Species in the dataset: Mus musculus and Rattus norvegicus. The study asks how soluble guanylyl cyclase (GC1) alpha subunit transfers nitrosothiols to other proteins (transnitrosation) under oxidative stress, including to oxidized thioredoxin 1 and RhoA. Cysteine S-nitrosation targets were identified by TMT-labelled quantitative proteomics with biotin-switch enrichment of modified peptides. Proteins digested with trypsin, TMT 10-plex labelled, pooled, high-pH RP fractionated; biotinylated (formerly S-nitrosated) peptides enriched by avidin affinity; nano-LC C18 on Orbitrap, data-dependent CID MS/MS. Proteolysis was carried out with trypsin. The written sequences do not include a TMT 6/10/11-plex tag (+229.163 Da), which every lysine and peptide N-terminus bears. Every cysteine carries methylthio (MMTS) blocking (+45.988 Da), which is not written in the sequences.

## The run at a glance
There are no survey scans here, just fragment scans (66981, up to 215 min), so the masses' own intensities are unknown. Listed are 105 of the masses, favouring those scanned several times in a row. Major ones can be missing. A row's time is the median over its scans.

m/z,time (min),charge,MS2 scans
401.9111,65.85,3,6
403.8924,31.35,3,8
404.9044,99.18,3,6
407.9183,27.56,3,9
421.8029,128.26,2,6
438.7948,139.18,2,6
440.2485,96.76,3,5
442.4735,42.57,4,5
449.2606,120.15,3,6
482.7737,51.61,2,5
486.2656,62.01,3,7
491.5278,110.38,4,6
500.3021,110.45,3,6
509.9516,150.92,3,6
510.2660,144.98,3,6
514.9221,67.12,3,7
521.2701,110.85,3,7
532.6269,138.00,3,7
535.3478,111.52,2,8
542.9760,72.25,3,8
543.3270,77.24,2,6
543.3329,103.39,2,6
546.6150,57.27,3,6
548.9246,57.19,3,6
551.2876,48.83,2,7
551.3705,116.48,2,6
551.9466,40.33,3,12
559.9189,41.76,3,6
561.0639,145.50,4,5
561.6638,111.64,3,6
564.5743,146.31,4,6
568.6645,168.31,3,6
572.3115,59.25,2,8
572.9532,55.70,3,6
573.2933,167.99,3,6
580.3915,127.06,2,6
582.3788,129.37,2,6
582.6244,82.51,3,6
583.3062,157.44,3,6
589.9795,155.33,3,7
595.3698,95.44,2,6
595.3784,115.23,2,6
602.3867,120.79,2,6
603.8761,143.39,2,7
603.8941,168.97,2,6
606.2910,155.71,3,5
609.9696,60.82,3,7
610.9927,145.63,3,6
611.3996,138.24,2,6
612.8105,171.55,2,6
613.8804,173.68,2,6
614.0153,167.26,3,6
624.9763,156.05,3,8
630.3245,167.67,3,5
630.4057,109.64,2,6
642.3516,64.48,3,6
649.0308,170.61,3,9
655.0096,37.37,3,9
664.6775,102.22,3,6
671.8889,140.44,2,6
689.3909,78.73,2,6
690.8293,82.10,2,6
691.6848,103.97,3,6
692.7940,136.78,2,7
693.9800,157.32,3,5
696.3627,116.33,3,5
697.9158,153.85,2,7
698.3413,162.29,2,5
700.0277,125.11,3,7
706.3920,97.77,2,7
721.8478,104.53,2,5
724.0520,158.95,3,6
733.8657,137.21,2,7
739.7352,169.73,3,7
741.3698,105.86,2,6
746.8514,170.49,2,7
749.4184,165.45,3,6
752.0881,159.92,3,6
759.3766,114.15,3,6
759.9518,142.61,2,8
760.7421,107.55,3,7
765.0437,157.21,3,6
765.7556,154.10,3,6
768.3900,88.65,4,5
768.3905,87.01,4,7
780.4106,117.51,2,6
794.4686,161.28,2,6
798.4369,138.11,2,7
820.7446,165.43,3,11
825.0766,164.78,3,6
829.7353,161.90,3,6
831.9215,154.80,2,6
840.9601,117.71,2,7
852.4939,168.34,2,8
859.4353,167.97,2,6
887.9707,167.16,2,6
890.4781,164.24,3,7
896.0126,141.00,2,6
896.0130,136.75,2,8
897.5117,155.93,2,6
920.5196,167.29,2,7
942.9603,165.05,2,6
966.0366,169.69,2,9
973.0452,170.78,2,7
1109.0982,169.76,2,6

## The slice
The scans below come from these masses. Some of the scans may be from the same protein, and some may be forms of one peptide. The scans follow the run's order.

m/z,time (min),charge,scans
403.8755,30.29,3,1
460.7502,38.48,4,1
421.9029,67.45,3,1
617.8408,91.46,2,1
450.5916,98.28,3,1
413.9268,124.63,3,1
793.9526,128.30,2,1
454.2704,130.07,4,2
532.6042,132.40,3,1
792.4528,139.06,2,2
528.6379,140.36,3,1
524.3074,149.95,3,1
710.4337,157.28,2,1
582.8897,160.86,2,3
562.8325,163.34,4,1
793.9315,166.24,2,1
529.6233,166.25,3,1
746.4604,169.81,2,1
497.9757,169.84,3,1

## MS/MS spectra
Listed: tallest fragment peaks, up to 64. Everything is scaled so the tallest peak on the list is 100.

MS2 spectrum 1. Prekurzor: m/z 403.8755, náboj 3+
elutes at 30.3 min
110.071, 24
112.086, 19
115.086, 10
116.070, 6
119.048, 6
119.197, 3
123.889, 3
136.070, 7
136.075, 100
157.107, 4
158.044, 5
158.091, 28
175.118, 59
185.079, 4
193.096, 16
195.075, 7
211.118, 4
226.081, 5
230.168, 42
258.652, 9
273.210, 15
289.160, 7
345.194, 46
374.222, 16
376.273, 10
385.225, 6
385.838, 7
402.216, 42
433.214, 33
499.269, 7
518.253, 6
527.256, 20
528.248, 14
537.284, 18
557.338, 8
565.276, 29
Best match: DGYENARR (prob. 0.95)
From: [Pyruvate dehydrogenase (acetyl-transferring)] kinase isozyme 1, mitochondrial (Pdk1, Q63065, Rattus norvegicus)
Peak assignments:
| m/z | ion |
|---|---|
| 112.09 | imm R-17 |
| 136.08 | imm Y |
| 157.11 | y1-18 |
| 158.09 | y1-17 |
| 175.12 | y1 |
| 230.17 | tag ion |
| 258.65 | y4^2+ |
| 345.19 | b1 |
| 374.22 | a2 |
| 385.23 | y3-17 |
| 402.22 | b2 |
| 433.21 | y7^2+ |
| 499.27 | y4-17 |
| 518.25 | b7^2+ |
| 537.28 | a3 |
| 565.28 | b3 |

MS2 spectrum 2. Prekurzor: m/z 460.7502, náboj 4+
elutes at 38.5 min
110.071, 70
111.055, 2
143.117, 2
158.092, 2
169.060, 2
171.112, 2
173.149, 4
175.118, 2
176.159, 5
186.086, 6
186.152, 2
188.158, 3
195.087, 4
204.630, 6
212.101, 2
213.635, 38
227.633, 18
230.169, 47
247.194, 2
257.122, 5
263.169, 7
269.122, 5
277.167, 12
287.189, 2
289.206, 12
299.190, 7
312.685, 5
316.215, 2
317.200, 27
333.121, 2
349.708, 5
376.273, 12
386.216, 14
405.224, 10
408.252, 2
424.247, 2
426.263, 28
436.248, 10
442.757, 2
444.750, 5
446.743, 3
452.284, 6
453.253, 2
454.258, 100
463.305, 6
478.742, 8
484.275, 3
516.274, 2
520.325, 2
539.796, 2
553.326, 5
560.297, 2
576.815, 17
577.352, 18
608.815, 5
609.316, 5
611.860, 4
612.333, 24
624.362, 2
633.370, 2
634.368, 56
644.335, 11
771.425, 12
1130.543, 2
Best match: SHVAGQM[+15.9949]LHGGGSK (prob. 0.99)
From: Carnitine O-acetyltransferase (Crat, Q704S8, Rattus norvegicus)
Peak assignments:
| m/z | ion |
|---|---|
| 110.07 | imm H |
| 143.12 | internal VA-28 |
| 158.09 | internal GQ-28 |
| 171.11 | internal VA |
| 186.09 | internal GQ |
| 195.09 | internal HG |
| 227.63 | b2^2+ |
| 230.17 | tag ion |
| 257.12 | internal AGQ |
| 277.17 | b3^2+ |
| 289.21 | a1 |
| 312.69 | b4^2+ |
| 317.20 | b1 |
| 333.12 | internal GQM[+15.9949] |
| 376.27 | y1 |
| 386.22 | y6^2+ |
| 405.22 | b6^2+ |
| 426.26 | a2 |
| 436.25 | b2-18 |
| 442.76 | y7^2+ |
| 444.75 | prec-64^4+ |
| 454.26 | b2 |
| 463.31 | y2 |
| 478.74 | b7^2+ |
| 484.28 | y8-64^2+ |
| 516.27 | y8^2+ |
| 520.33 | y3 |
| 553.33 | b3 |
| 576.82 | y10-64^2+ |
| 577.35 | y4 |
| 608.82 | y10^2+ |
| 609.32 | y10^2+ M+1 |
| 612.33 | y11-64^2+ |
| 624.36 | b4 |
| 634.37 | y5 |
| 644.34 | y11^2+ |
| 771.43 | y6 |

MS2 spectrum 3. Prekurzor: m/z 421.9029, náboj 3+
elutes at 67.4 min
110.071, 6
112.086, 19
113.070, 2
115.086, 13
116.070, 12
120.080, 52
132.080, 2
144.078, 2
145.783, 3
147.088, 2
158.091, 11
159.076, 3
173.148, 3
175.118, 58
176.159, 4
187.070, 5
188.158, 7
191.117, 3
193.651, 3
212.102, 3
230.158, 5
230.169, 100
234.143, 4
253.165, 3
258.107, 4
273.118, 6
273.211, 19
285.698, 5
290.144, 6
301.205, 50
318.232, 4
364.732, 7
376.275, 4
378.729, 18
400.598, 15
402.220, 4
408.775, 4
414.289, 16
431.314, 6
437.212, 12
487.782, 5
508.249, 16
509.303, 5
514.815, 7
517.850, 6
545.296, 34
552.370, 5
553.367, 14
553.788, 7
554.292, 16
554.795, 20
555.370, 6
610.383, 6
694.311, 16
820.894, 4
Best match: AIRGEAFDR (prob. 0.99)
From: Carnitine O-acetyltransferase (Crat, Q704S8, Rattus norvegicus)
Peak assignments:
| m/z | ion |
|---|---|
| 112.09 | imm R-17 |
| 120.08 | imm F |
| 158.09 | y1-17 |
| 159.08 | internal GE-28 |
| 175.12 | y1 |
| 187.07 | internal GE |
| 230.17 | tag ion |
| 258.11 | internal GEA |
| 273.12 | y2-17 |
| 273.21 | a1 |
| 285.70 | b3^2+ |
| 290.14 | y2 |
| 301.21 | b1 |
| 378.73 | b5^2+ |
| 414.29 | b2 |
| 437.21 | y3 |
| 487.78 | b7^2+ |
| 508.25 | y4 |
| 545.30 | b8^2+ |
| 553.37 | b3-17 |
| 610.38 | b4-17 |
| 694.31 | y6 |

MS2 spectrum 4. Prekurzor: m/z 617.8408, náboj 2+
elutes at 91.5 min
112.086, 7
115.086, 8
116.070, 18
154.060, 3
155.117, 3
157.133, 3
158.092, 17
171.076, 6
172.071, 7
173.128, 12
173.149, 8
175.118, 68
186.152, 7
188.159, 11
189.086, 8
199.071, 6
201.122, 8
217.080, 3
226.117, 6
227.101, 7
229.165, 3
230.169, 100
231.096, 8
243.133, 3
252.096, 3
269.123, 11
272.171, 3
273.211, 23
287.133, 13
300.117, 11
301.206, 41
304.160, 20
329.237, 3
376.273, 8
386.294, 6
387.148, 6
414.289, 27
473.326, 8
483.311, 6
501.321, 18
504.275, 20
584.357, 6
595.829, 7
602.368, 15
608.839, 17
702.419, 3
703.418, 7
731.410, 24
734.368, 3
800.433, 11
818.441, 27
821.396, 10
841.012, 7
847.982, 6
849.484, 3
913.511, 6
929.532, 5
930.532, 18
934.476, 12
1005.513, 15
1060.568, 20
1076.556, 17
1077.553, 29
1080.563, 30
Best match: ALSTESIER (prob. 0.99)
From: [Pyruvate dehydrogenase (acetyl-transferring)] kinase isozyme 1, mitochondrial (Pdk1, Q63065, Rattus norvegicus)
Peak assignments:
| m/z | ion |
|---|---|
| 112.09 | imm R-17 |
| 158.09 | y1-17 |
| 171.08 | internal ST-18 |
| 173.13 | internal LS-28 |
| 175.12 | y1 |
| 189.09 | internal ST |
| 199.07 | internal ES-18 |
| 201.12 | internal LS |
| 217.08 | internal ES |
| 230.17 | tag ion |
| 231.10 | internal TE |
| 243.13 | internal IE |
| 273.21 | a1 |
| 287.13 | y2-17 |
| 301.21 | b1 |
| 304.16 | y2 |
| 386.29 | a2 |
| 414.29 | b2 |
| 473.33 | a3 |
| 483.31 | b3-18 |
| 501.32 | b3 |
| 504.28 | y4 |
| 584.36 | b4-18 |
| 602.37 | b4 |
| 608.84 | prec-18^2+ |
| 703.42 | a5 |
| 731.41 | b5 |
| 734.37 | y6 |
| 800.43 | b6-18 |
| 818.44 | b6 |
| 821.40 | y7 |
| 913.51 | b7-18 |
| 934.48 | y8 |
| 1060.57 | b8 |

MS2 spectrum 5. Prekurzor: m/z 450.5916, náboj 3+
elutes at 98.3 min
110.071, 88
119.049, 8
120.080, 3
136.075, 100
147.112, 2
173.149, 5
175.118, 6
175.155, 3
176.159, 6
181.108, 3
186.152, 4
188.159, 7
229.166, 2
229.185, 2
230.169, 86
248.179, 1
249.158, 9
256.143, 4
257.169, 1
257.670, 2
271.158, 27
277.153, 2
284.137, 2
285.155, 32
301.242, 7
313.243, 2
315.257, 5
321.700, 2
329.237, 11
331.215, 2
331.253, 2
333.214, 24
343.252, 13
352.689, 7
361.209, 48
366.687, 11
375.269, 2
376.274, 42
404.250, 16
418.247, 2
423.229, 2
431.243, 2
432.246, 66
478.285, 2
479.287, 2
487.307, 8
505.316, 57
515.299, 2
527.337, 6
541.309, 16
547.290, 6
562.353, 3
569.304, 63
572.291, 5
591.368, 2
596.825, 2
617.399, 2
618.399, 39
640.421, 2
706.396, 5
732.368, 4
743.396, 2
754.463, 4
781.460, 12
Best match: MAHYLEK (prob. 0.99)
From: Carnitine O-acetyltransferase (Crat, Q704S8, Rattus norvegicus)
Peak assignments:
| m/z | ion |
|---|---|
| 110.07 | imm H |
| 136.08 | imm Y |
| 230.17 | tag ion |
| 249.16 | internal YL-28 |
| 277.15 | internal YL |
| 285.16 | b3^2+ |
| 333.21 | a1 |
| 361.21 | b1 |
| 366.69 | b4^2+ |
| 376.27 | y1 |
| 404.25 | a2 |
| 423.23 | b5^2+ |
| 432.25 | b2 |
| 487.31 | y2-18 |
| 505.32 | y2 |
| 541.31 | a3 |
| 569.30 | b3 |
| 618.40 | y3 |
| 732.37 | b4 |
| 781.46 | y4 |

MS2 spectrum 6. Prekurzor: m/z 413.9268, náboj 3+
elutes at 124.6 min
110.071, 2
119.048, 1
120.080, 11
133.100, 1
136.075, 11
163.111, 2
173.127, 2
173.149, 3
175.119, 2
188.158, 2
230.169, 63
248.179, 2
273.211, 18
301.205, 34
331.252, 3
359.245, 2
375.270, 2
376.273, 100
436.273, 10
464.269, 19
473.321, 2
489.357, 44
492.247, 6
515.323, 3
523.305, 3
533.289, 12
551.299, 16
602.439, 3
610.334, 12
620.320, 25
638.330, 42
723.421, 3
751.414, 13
Best match: AYSSLIK (prob. 0.99)
From: Carnitine O-acetyltransferase (Crat, Q704S8, Rattus norvegicus)
Peak assignments:
| m/z | ion |
|---|---|
| 136.08 | imm Y |
| 230.17 | tag ion |
| 273.21 | a1 |
| 301.21 | b1 |
| 359.25 | y1-17 |
| 376.27 | y1 |
| 436.27 | a2 |
| 464.27 | b2 |
| 489.36 | y2 |
| 523.31 | a3 |
| 533.29 | b3-18 |
| 551.30 | b3 |
| 602.44 | y3 |
| 610.33 | a4 |
| 620.32 | b4-18 |
| 638.33 | b4 |
| 723.42 | a5 |
| 751.41 | b5 |

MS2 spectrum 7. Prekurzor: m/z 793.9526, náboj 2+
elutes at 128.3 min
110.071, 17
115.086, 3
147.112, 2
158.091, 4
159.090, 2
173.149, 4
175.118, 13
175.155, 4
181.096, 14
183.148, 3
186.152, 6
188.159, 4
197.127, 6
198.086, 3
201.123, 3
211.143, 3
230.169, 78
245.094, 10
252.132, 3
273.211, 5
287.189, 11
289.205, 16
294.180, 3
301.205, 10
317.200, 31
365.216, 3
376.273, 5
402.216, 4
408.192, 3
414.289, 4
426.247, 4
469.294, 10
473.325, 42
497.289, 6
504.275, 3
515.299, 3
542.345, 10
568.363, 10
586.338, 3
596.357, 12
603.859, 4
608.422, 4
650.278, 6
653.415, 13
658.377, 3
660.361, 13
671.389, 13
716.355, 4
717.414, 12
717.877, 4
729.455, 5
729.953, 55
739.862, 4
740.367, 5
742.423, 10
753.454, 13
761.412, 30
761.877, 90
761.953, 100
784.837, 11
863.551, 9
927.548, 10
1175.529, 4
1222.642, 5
Best match: SPM[+15.9949]VPLPM[+15.9949]PK (prob. 0.99)
From: Carnitine O-acetyltransferase (Crat, Q704S8, Rattus norvegicus)
Peak assignments:
| m/z | ion |
|---|---|
| 230.17 | tag ion |
| 289.21 | a1 |
| 317.20 | b1 |
| 376.27 | y1 |
| 473.33 | y2 |
| 497.29 | b3-64 |
| 596.36 | b4-64 |
| 653.42 | y4-64 |
| 660.36 | b4 |
| 717.41 | y4 |
| 761.95 | prec-64^2+ |
| 863.55 | y6-64 |
| 927.55 | y6 |

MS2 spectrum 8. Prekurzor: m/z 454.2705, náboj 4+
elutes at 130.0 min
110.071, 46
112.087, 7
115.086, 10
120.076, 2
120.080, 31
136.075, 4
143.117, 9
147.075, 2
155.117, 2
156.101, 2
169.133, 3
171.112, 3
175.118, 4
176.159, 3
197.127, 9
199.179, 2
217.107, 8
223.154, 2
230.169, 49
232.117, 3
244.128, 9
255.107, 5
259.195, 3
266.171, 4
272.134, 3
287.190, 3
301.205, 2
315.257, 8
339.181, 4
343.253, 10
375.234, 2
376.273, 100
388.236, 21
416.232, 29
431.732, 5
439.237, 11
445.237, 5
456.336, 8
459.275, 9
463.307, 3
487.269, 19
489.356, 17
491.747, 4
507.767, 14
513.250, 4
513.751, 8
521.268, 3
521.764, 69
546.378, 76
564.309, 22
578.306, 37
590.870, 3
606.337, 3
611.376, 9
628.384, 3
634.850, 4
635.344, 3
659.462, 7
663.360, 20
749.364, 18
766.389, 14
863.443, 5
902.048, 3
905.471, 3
Best match: GEAFDRHLLGLK (prob. 0.99)
From: Carnitine O-acetyltransferase (Crat, Q704S8, Rattus norvegicus)
Peak assignments:
| m/z | ion |
|---|---|
| 110.07 | imm H |
| 112.09 | imm R-17 |
| 120.08 | imm F |
| 143.12 | internal LG-28 |
| 171.11 | internal LG |
| 230.17 | tag ion |
| 259.20 | a1 |
| 272.13 | internal DR |
| 287.19 | b1 |
| 376.27 | y1 |
| 388.24 | a2 |
| 416.23 | b2 |
| 459.28 | a3 |
| 487.27 | b3 |
| 489.36 | y2 |
| 513.25 | b7-17^2+ |
| 521.76 | b7^2+ |
| 546.38 | y3 |
| 578.31 | b8^2+ |
| 590.87 | y8^2+ |
| 634.85 | b9^2+ |
| 659.46 | y4 |
| 663.36 | b10^2+ |
| 749.36 | b5 |
| 905.47 | b6 |

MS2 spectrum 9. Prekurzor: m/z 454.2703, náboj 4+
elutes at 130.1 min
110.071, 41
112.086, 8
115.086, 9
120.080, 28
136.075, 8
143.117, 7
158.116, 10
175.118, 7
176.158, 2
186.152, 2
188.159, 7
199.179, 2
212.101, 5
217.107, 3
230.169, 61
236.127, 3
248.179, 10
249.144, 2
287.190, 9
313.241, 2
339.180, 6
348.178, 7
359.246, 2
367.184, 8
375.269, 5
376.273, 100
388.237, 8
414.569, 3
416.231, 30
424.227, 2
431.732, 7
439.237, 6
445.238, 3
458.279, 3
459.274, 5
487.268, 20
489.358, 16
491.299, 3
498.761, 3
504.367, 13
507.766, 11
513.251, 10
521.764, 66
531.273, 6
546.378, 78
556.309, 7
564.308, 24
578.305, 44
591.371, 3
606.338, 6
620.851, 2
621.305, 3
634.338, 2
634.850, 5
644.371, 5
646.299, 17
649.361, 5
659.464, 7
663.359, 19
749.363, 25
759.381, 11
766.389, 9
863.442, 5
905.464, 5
The same precursor as scan 8 and at about the same time. Recurring here: that scan's b7^2+, b8^2+, b9^2+, b10^2+, y1, y2, y3 and y4.
Best match: GEAFDRHLLGLK (prob. 0.99)
From: Carnitine O-acetyltransferase (Crat, Q704S8, Rattus norvegicus)
Peak assignments:
| m/z | ion |
|---|---|
| 110.07 | imm H |
| 112.09 | imm R-17 |
| 120.08 | imm F |
| 230.17 | tag ion |
| 287.19 | b1 |
| 348.18 | b7^3+ |
| 359.25 | y1-17 |
| 376.27 | y1 |
| 388.24 | a2 |
| 416.23 | b2 |
| 459.27 | a3 |
| 487.27 | b3 |
| 489.36 | y2 |
| 513.25 | b7-17^2+ |
| 521.76 | b7^2+ |
| 546.38 | y3 |
| 578.31 | b8^2+ |
| 606.34 | a4 |
| 634.34 | b4 |
| 634.85 | b9^2+ |
| 659.46 | y4 |
| 663.36 | b10^2+ |
| 749.36 | b5 |
| 905.46 | b6 |

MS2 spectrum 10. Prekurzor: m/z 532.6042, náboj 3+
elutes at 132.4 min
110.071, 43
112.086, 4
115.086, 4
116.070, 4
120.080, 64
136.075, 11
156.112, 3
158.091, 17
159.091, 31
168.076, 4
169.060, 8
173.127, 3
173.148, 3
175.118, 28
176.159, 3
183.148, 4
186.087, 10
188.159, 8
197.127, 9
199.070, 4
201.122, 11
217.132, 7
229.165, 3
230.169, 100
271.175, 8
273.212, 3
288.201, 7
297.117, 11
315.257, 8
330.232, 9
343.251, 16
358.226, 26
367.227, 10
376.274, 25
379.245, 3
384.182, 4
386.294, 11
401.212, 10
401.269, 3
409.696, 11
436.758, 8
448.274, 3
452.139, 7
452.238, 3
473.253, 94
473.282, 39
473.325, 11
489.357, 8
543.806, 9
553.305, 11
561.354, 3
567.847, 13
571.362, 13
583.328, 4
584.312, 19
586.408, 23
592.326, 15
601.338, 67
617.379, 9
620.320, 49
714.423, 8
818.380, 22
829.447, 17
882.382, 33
Best match: QDFM[+15.9949]DLQGQLR (prob. 0.99)
From: Carnitine O-acetyltransferase (Crat, Q704S8, Rattus norvegicus)
Peak assignments:
| m/z | ion |
|---|---|
| 112.09 | imm R-17 |
| 120.08 | imm F |
| 158.09 | y1-17 |
| 175.12 | y1 |
| 186.09 | internal QG |
| 230.17 | tag ion |
| 271.18 | y2-17 |
| 288.20 | y2 |
| 330.23 | a1 |
| 358.23 | b1 |
| 473.25 | b2 |
| 473.28 | y4 |
| 584.31 | y5-17 |
| 592.33 | a3 |
| 601.34 | y5 |
| 620.32 | b3 |
| 714.42 | y6 |
| 818.38 | b5-64 |
| 829.45 | y7 |
| 882.38 | b5 |

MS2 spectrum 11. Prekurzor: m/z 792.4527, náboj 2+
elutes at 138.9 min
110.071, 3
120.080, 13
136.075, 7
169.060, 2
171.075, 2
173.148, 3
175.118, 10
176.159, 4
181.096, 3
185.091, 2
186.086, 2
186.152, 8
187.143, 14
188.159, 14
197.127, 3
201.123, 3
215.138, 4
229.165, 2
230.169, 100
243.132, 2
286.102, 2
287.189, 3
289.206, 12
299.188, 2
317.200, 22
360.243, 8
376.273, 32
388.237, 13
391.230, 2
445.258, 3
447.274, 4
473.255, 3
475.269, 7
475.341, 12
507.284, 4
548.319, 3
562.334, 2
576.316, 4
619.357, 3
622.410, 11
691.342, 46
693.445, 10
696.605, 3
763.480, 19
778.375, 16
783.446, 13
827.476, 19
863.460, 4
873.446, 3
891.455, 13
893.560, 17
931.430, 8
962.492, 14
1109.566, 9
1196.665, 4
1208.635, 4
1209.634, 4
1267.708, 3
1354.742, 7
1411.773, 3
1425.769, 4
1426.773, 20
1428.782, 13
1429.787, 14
Best match: SASTDSLAFVK (prob. 0.99)
From: Carnitine O-acetyltransferase (Crat, Q704S8, Rattus norvegicus)
Peak assignments:
| m/z | ion |
|---|---|
| 120.08 | imm F |
| 201.12 | internal SL |
| 230.17 | tag ion |
| 289.21 | a1 |
| 317.20 | b1 |
| 360.24 | a2 |
| 376.27 | y1 |
| 388.24 | b2 |
| 447.27 | a3 |
| 475.27 | b3 |
| 475.34 | y2 |
| 548.32 | a4 |
| 576.32 | b4 |
| 622.41 | y3 |
| 691.34 | b5 |
| 693.45 | y4 |
| 778.38 | b6 |
| 783.45 | prec-18^2+ |
| 863.46 | a7 |
| 873.45 | b7-18 |
| 891.46 | b7 |
| 893.56 | y6 |
| 962.49 | b8 |
| 1109.57 | b9 |
| 1196.67 | y9 |
| 1208.64 | b10 |
| 1209.63 | b10 M+1 |
| 1267.71 | y10 |

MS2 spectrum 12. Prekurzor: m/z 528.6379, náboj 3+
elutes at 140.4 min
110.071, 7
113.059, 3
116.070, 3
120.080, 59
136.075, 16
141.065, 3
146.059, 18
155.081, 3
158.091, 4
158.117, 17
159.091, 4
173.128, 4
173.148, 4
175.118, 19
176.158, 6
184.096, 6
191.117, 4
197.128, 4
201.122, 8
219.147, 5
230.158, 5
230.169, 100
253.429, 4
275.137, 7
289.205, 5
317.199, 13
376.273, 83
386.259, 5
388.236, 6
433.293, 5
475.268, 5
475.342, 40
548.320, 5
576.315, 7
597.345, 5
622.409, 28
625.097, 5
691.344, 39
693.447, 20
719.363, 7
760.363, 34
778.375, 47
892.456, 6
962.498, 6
The same neutral mass as scan 11, at another charge. Recurring here: scan 11's b4, b5, b6, b8, y1, y2, y3 and y4.
Best match: SASTDSLAFVK (prob. 0.99)
From: Carnitine O-acetyltransferase (Crat, Q704S8, Rattus norvegicus)
Peak assignments:
| m/z | ion |
|---|---|
| 120.08 | imm F |
| 173.13 | internal SL-28 |
| 201.12 | internal SL |
| 230.17 | tag ion |
| 289.21 | a1 |
| 317.20 | b1 |
| 376.27 | y1 |
| 388.24 | b2 |
| 475.27 | b3 |
| 475.34 | y2 |
| 548.32 | a4 |
| 576.32 | b4 |
| 622.41 | y3 |
| 691.34 | b5 |
| 693.45 | y4 |
| 760.36 | b6-18 |
| 778.38 | b6 |
| 962.50 | b8 |

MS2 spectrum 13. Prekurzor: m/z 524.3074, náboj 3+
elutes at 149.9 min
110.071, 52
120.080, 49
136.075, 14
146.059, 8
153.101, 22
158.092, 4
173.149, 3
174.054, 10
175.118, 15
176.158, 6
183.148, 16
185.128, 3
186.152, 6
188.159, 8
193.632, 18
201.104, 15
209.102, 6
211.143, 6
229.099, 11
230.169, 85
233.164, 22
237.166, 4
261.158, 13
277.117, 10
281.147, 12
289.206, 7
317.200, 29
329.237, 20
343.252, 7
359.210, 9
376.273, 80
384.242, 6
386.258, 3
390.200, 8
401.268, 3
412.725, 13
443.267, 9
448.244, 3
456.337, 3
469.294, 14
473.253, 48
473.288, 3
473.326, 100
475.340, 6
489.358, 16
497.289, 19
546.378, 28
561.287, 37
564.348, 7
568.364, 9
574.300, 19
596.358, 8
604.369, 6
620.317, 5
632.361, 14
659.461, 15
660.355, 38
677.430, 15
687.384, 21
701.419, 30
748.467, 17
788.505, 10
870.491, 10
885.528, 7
Against scan 7, the neutral mass is about 15.99 Da lighter. The peaks in common include that scan's b1, b4, y1 and y2. Moved by the same mass: that scan's y4 to 701.42.
Best match: SPM[+15.9949]VPLPMPK (prob. 0.99)
From: Carnitine O-acetyltransferase (Crat, Q704S8, Rattus norvegicus)
Peak assignments:
| m/z | ion |
|---|---|
| 230.17 | tag ion |
| 237.17 | y2^2+ |
| 289.21 | a1 |
| 317.20 | b1 |
| 376.27 | y1 |
| 386.26 | a2 |
| 473.33 | y2 |
| 497.29 | b3-64 |
| 561.29 | b3 |
| 596.36 | b4-64 |
| 604.37 | y3 |
| 632.36 | a4 |
| 660.36 | b4 |
| 701.42 | y4 |
| 870.49 | b6 |

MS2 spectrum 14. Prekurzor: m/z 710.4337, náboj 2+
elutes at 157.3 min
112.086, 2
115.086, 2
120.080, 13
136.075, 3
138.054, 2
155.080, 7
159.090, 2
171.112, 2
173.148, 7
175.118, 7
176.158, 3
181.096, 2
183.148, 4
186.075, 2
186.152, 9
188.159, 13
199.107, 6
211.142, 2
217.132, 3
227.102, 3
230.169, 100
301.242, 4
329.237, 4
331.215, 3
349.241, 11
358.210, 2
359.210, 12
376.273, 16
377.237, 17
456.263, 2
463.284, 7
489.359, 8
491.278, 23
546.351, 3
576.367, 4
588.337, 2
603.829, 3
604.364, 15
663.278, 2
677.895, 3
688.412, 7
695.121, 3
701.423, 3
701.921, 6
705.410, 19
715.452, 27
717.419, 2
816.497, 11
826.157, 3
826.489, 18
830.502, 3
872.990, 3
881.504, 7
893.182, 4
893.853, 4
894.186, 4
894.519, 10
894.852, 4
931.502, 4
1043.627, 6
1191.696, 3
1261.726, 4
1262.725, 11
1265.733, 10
Best match: FNITPEIK (prob. 0.99)
From: Carnitine O-acetyltransferase (Crat, Q704S8, Rattus norvegicus)
Peak assignments:
| m/z | ion |
|---|---|
| 120.08 | imm F |
| 230.17 | tag ion |
| 349.24 | a1 |
| 376.27 | y1 |
| 377.24 | b1 |
| 463.28 | a2 |
| 489.36 | y2 |
| 491.28 | b2 |
| 576.37 | a3 |
| 604.36 | b3 |
| 701.42 | prec-18^2+ |
| 701.92 | prec-17^2+ |
| 705.41 | b4 |
| 715.45 | y4 |
| 816.50 | y5 |
| 931.50 | b6 |
| 1043.63 | y7 |

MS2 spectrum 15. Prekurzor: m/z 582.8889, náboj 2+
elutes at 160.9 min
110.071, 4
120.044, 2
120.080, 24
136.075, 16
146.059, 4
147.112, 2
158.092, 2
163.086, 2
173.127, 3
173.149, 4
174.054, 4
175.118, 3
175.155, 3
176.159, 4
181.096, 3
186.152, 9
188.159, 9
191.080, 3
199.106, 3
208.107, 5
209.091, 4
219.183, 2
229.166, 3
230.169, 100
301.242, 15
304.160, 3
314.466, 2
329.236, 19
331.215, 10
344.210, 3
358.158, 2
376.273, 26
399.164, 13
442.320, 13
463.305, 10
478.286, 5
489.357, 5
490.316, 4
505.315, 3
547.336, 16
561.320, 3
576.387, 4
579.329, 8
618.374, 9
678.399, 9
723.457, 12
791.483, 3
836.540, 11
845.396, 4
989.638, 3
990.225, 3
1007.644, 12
Best match: VLVRPVPR (prob. 0.85)
From: Protein ARV (Arv1, D3ZTJ1, Rattus norvegicus)
Peak assignments:
| m/z | ion |
|---|---|
| 158.09 | y1-17 |
| 175.12 | y1 |
| 230.17 | tag ion |
| 301.24 | a1 |
| 329.24 | b1 |
| 442.32 | b2 |
| 723.46 | y6 |
| 836.54 | y7 |

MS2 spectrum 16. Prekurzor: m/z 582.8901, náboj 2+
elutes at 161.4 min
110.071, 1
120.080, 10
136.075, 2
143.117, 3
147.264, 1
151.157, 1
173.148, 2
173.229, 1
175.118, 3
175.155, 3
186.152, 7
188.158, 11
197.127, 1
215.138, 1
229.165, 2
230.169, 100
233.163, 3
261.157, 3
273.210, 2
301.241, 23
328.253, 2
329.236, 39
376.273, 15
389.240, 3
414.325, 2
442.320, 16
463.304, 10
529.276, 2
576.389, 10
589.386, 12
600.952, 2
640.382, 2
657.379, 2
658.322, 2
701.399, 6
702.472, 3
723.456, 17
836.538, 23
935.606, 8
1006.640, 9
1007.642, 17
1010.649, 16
Same precursor as scan 15. Recurring here: scan 15's b1, b2, y1, y6 and y7.
Best match: VLVRPVPR (prob. 0.85)
From: Protein ARV (Arv1, D3ZTJ1, Rattus norvegicus)
Peak assignments:
| m/z | ion |
|---|---|
| 175.12 | y1 |
| 230.17 | tag ion |
| 301.24 | a1 |
| 329.24 | b1 |
| 414.33 | a2 |
| 442.32 | b2 |
| 723.46 | y6 |
| 836.54 | y7 |

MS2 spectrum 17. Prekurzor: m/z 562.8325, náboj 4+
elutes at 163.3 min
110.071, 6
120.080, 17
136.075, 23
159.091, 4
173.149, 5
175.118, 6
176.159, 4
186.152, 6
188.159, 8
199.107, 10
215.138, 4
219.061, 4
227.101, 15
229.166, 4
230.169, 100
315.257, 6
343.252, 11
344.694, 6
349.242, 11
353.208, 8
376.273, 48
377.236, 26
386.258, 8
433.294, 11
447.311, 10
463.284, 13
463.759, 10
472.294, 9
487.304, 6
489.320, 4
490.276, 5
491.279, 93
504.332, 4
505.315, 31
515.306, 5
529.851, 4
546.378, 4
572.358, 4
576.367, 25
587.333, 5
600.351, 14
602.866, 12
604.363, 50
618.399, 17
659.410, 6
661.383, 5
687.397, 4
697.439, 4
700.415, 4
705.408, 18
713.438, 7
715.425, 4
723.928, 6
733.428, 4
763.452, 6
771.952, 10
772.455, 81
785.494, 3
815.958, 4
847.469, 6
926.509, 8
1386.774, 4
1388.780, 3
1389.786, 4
Relative to scan 14, the neutral mass is about 828.45 Da heavier. The peaks in common include that scan's b1, b2, b3, b4 and y1.
Best match: FNITPEIKNDIEK (prob. 0.99)
From: Carnitine O-acetyltransferase (Crat, Q704S8, Rattus norvegicus)
Peak assignments:
| m/z | ion |
|---|---|
| 120.08 | imm F |
| 199.11 | internal TP |
| 215.14 | internal IT |
| 227.10 | internal PE |
| 230.17 | tag ion |
| 349.24 | a1 |
| 376.27 | y1 |
| 377.24 | b1 |
| 463.28 | a2 |
| 487.30 | y2-18 |
| 491.28 | b2 |
| 505.32 | y2 |
| 515.31 | y9^3+ |
| 576.37 | a3 |
| 587.33 | b3-17 |
| 602.87 | y6^2+ |
| 604.36 | b3 |
| 618.40 | y3 |
| 659.41 | y7^2+ |
| 687.40 | b4-18 |
| 697.44 | internal PEIK |
| 700.42 | internal IKND |
| 705.41 | b4 |
| 723.93 | y8^2+ |
| 733.43 | y4 |
| 763.45 | y9-18^2+ |
| 772.46 | y9^2+ |
| 815.96 | b10^2+ |
| 847.47 | y5 |
| 926.51 | internal PEIKND |

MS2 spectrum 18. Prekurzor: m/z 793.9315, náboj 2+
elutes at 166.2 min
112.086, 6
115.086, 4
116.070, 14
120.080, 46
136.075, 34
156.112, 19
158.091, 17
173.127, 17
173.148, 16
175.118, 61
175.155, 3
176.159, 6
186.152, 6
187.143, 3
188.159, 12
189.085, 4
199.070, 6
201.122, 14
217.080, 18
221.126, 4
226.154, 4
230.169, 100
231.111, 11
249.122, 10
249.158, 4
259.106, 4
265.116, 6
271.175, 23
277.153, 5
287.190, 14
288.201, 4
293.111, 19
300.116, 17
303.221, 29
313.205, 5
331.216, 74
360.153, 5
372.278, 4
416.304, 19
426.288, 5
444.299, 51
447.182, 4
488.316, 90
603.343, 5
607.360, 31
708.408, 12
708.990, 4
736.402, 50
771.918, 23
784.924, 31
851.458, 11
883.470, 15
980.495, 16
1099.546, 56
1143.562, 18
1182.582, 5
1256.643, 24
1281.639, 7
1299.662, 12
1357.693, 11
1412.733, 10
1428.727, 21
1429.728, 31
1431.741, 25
Best match: TIYEFTDTVIR (prob. 0.99)
From: [Pyruvate dehydrogenase (acetyl-transferring)] kinase isozyme 1, mitochondrial (Pdk1, Q63065, Rattus norvegicus)
Peak assignments:
| m/z | ion |
|---|---|
| 112.09 | imm R-17 |
| 120.08 | imm F |
| 136.08 | imm Y |
| 158.09 | y1-17 |
| 173.13 | internal TV-28 |
| 175.12 | y1 |
| 189.09 | internal TD-28 |
| 199.07 | internal TD-18 |
| 201.12 | internal TV |
| 217.08 | internal TD |
| 221.13 | internal FT-28 |
| 230.17 | tag ion |
| 231.11 | internal FT-18 |
| 249.12 | internal FT |
| 249.16 | internal IY-28 |
| 265.12 | internal YE-28 |
| 271.18 | y2-17 |
| 277.15 | internal IY |
| 288.20 | y2 |
| 293.11 | internal YE |
| 303.22 | a1 |
| 331.22 | b1 |
| 416.30 | a2 |
| 426.29 | b2-18 |
| 444.30 | b2 |
| 488.32 | y4 |
| 603.34 | y5 |
| 607.36 | b3 |
| 708.41 | a4 |
| 736.40 | b4 |
| 784.92 | prec-18^2+ |
| 851.46 | y7 |
| 883.47 | b5 |
| 980.50 | y8 |
| 1099.55 | b7 |
| 1143.56 | y9 |
| 1182.58 | b8-18 |
| 1256.64 | y10 |
| 1281.64 | b9-18 |
| 1299.66 | b9 |
| 1412.73 | b10 |

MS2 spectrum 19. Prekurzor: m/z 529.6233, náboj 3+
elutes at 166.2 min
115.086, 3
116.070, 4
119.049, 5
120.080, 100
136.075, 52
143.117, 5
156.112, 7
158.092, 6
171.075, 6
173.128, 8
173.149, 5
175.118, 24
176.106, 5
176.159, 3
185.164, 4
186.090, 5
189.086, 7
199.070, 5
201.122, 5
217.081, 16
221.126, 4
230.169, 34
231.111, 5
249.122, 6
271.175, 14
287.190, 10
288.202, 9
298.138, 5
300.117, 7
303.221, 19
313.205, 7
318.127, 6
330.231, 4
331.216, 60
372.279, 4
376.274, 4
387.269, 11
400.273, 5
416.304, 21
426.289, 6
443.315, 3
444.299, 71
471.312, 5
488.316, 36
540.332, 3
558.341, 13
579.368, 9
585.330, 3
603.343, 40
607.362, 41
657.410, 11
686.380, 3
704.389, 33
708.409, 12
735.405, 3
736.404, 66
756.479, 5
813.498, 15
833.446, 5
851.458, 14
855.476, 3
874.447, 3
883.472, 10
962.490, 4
The same neutral mass as scan 18, at another charge and at about the same time. Shared peaks include that scan's b3, b4, b5, y1, y2, y4, y5 and y7.
Best match: TIYEFTDTVIR (prob. 0.99)
From: [Pyruvate dehydrogenase (acetyl-transferring)] kinase isozyme 1, mitochondrial (Pdk1, Q63065, Rattus norvegicus)
Peak assignments:
| m/z | ion |
|---|---|
| 120.08 | imm F |
| 136.08 | imm Y |
| 158.09 | y1-17 |
| 173.13 | internal TV-28 |
| 175.12 | y1 |
| 189.09 | internal TD-28 |
| 199.07 | internal TD-18 |
| 201.12 | internal TV |
| 217.08 | internal TD |
| 221.13 | internal FT-28 |
| 230.17 | tag ion |
| 231.11 | internal FT-18 |
| 249.12 | internal FT |
| 271.18 | y2-17 |
| 288.20 | y2 |
| 300.12 | internal TDT-18 |
| 303.22 | a1 |
| 318.13 | internal TDT |
| 331.22 | b1 |
| 387.27 | y3 |
| 416.30 | a2 |
| 426.29 | b2-18 |
| 444.30 | b2 |
| 488.32 | y4 |
| 579.37 | a3 |
| 585.33 | y5-18 |
| 603.34 | y5 |
| 607.36 | b3 |
| 686.38 | y6-18 |
| 704.39 | y6 |
| 708.41 | a4 |
| 736.40 | b4 |
| 833.45 | y7-18 |
| 851.46 | y7 |
| 855.48 | a5 |
| 883.47 | b5 |
| 962.49 | y8-18 |

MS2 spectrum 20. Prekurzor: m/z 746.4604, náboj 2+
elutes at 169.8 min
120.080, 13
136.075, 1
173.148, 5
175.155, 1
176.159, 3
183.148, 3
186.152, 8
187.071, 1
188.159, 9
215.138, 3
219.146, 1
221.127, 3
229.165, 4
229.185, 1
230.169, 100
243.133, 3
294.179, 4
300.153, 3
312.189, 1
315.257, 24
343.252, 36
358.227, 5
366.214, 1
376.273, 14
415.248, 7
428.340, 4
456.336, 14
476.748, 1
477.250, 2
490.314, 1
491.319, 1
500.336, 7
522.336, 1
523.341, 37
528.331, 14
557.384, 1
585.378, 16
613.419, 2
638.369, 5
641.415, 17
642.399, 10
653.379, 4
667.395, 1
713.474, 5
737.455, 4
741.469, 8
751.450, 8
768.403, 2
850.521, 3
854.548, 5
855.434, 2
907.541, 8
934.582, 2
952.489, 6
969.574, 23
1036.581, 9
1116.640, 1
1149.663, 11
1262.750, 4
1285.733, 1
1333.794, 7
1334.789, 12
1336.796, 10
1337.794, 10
Best match: LIEGVLDFK (prob. 0.99)
From: Carnitine O-acetyltransferase (Crat, Q704S8, Rattus norvegicus)
Peak assignments:
| m/z | ion |
|---|---|
| 120.08 | imm F |
| 187.07 | internal EG |
| 215.14 | internal IE-28 |
| 230.17 | tag ion |
| 243.13 | internal IE |
| 300.15 | internal IEG |
| 315.26 | a1 |
| 343.25 | b1 |
| 376.27 | y1 |
| 428.34 | a2 |
| 456.34 | b2 |
| 523.34 | y2 |
| 557.38 | a3 |
| 585.38 | b3 |
| 638.37 | y3 |
| 642.40 | b4 |
| 713.47 | a5 |
| 737.46 | prec-18^2+ |
| 741.47 | b5 |
| 751.45 | y4 |
| 850.52 | y5 |
| 854.55 | b6 |
| 907.54 | y6 |
| 969.57 | b7 |
| 1036.58 | y7 |
| 1116.64 | b8 |
| 1149.66 | y8 |
Further peaks fit a co-eluting peptide: QGLLPLTFADPSDYNK [z=3] - b2 415.25, y2 490.31, b3 528.33, b4 641.42, y3 653.38, y4 768.40, y5 855.43, y6 952.49, b10 1285.73

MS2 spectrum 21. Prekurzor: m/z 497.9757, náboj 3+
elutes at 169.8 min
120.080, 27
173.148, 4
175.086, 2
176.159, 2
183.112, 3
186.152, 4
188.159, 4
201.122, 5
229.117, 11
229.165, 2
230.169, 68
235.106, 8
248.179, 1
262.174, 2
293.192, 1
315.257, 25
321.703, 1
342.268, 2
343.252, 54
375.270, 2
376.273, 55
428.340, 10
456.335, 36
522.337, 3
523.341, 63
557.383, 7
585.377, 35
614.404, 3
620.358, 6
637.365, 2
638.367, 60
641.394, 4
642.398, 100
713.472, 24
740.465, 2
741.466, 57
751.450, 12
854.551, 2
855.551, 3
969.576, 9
The same neutral mass as scan 20, in a different charge state and at about the same time. Recurring here: scan 20's b4, b5, b6, b7, y1, y2, y3 and y4.
Best match: LIEGVLDFK (prob. 0.99)
From: Carnitine O-acetyltransferase (Crat, Q704S8, Rattus norvegicus)
Peak assignments:
| m/z | ion |
|---|---|
| 120.08 | imm F |
| 201.12 | internal LD-28 |
| 229.12 | internal LD |
| 230.17 | tag ion |
| 262.17 | y2^2+ |
| 315.26 | a1 |
| 343.25 | b1 |
| 376.27 | y1 |
| 428.34 | a2 |
| 456.34 | b2 |
| 523.34 | y2 |
| 557.38 | a3 |
| 585.38 | b3 |
| 614.40 | a4 |
| 620.36 | y3-18 |
| 638.37 | y3 |
| 642.40 | b4 |
| 713.47 | a5 |
| 741.47 | b5 |
| 751.45 | y4 |
| 854.55 | b6 |
| 969.58 | b7 |

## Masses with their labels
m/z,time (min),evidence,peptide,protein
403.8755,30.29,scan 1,DGYENARR,Pdk1
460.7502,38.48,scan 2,SHVAGQM[+15.9949]LHGGGSK,Crat
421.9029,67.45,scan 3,AIRGEAFDR,Crat
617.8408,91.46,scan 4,ALSTESIER,Pdk1
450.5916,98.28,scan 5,MAHYLEK,Crat
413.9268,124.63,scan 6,AYSSLIK,Crat
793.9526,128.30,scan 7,SPM[+15.9949]VPLPM[+15.9949]PK,Crat
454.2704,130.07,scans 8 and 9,GEAFDRHLLGLK,Crat
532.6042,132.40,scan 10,QDFM[+15.9949]DLQGQLR,Crat
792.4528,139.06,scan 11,SASTDSLAFVK,Crat
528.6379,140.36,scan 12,SASTDSLAFVK,Crat
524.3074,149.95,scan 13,SPM[+15.9949]VPLPMPK,Crat
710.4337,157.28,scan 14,FNITPEIK,Crat
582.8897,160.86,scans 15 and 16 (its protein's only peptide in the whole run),VLVRPVPR,Arv1 (rests on one peptide)
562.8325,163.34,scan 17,FNITPEIKNDIEK,Crat
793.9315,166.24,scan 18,TIYEFTDTVIR,Pdk1
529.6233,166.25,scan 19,TIYEFTDTVIR,Pdk1
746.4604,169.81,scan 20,LIEGVLDFK,Crat
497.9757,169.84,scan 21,LIEGVLDFK,Crat

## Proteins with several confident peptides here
- Scans 1, 4, 18 and 19: 3 peptides of [Pyruvate dehydrogenase (acetyl-transferring)] kinase isozyme 1, mitochondrial (Pdk1, Q63065, Rattus norvegicus). These scans cover residues 134-144, 229-236 and 389-397 of its 434 residues.
- Scans 2, 3, 5, 6, 7, 8, 9, 10, 11, 12, 13, 14, 17, 20 and 21: 11 peptides of Carnitine O-acetyltransferase (Crat, Q704S8, Rattus norvegicus). These scans cover residues 127-137, 142-150, 262-268, 302-315, 370-379, 383-395, 470-480, 510-524 and 603-609 of its 626 residues.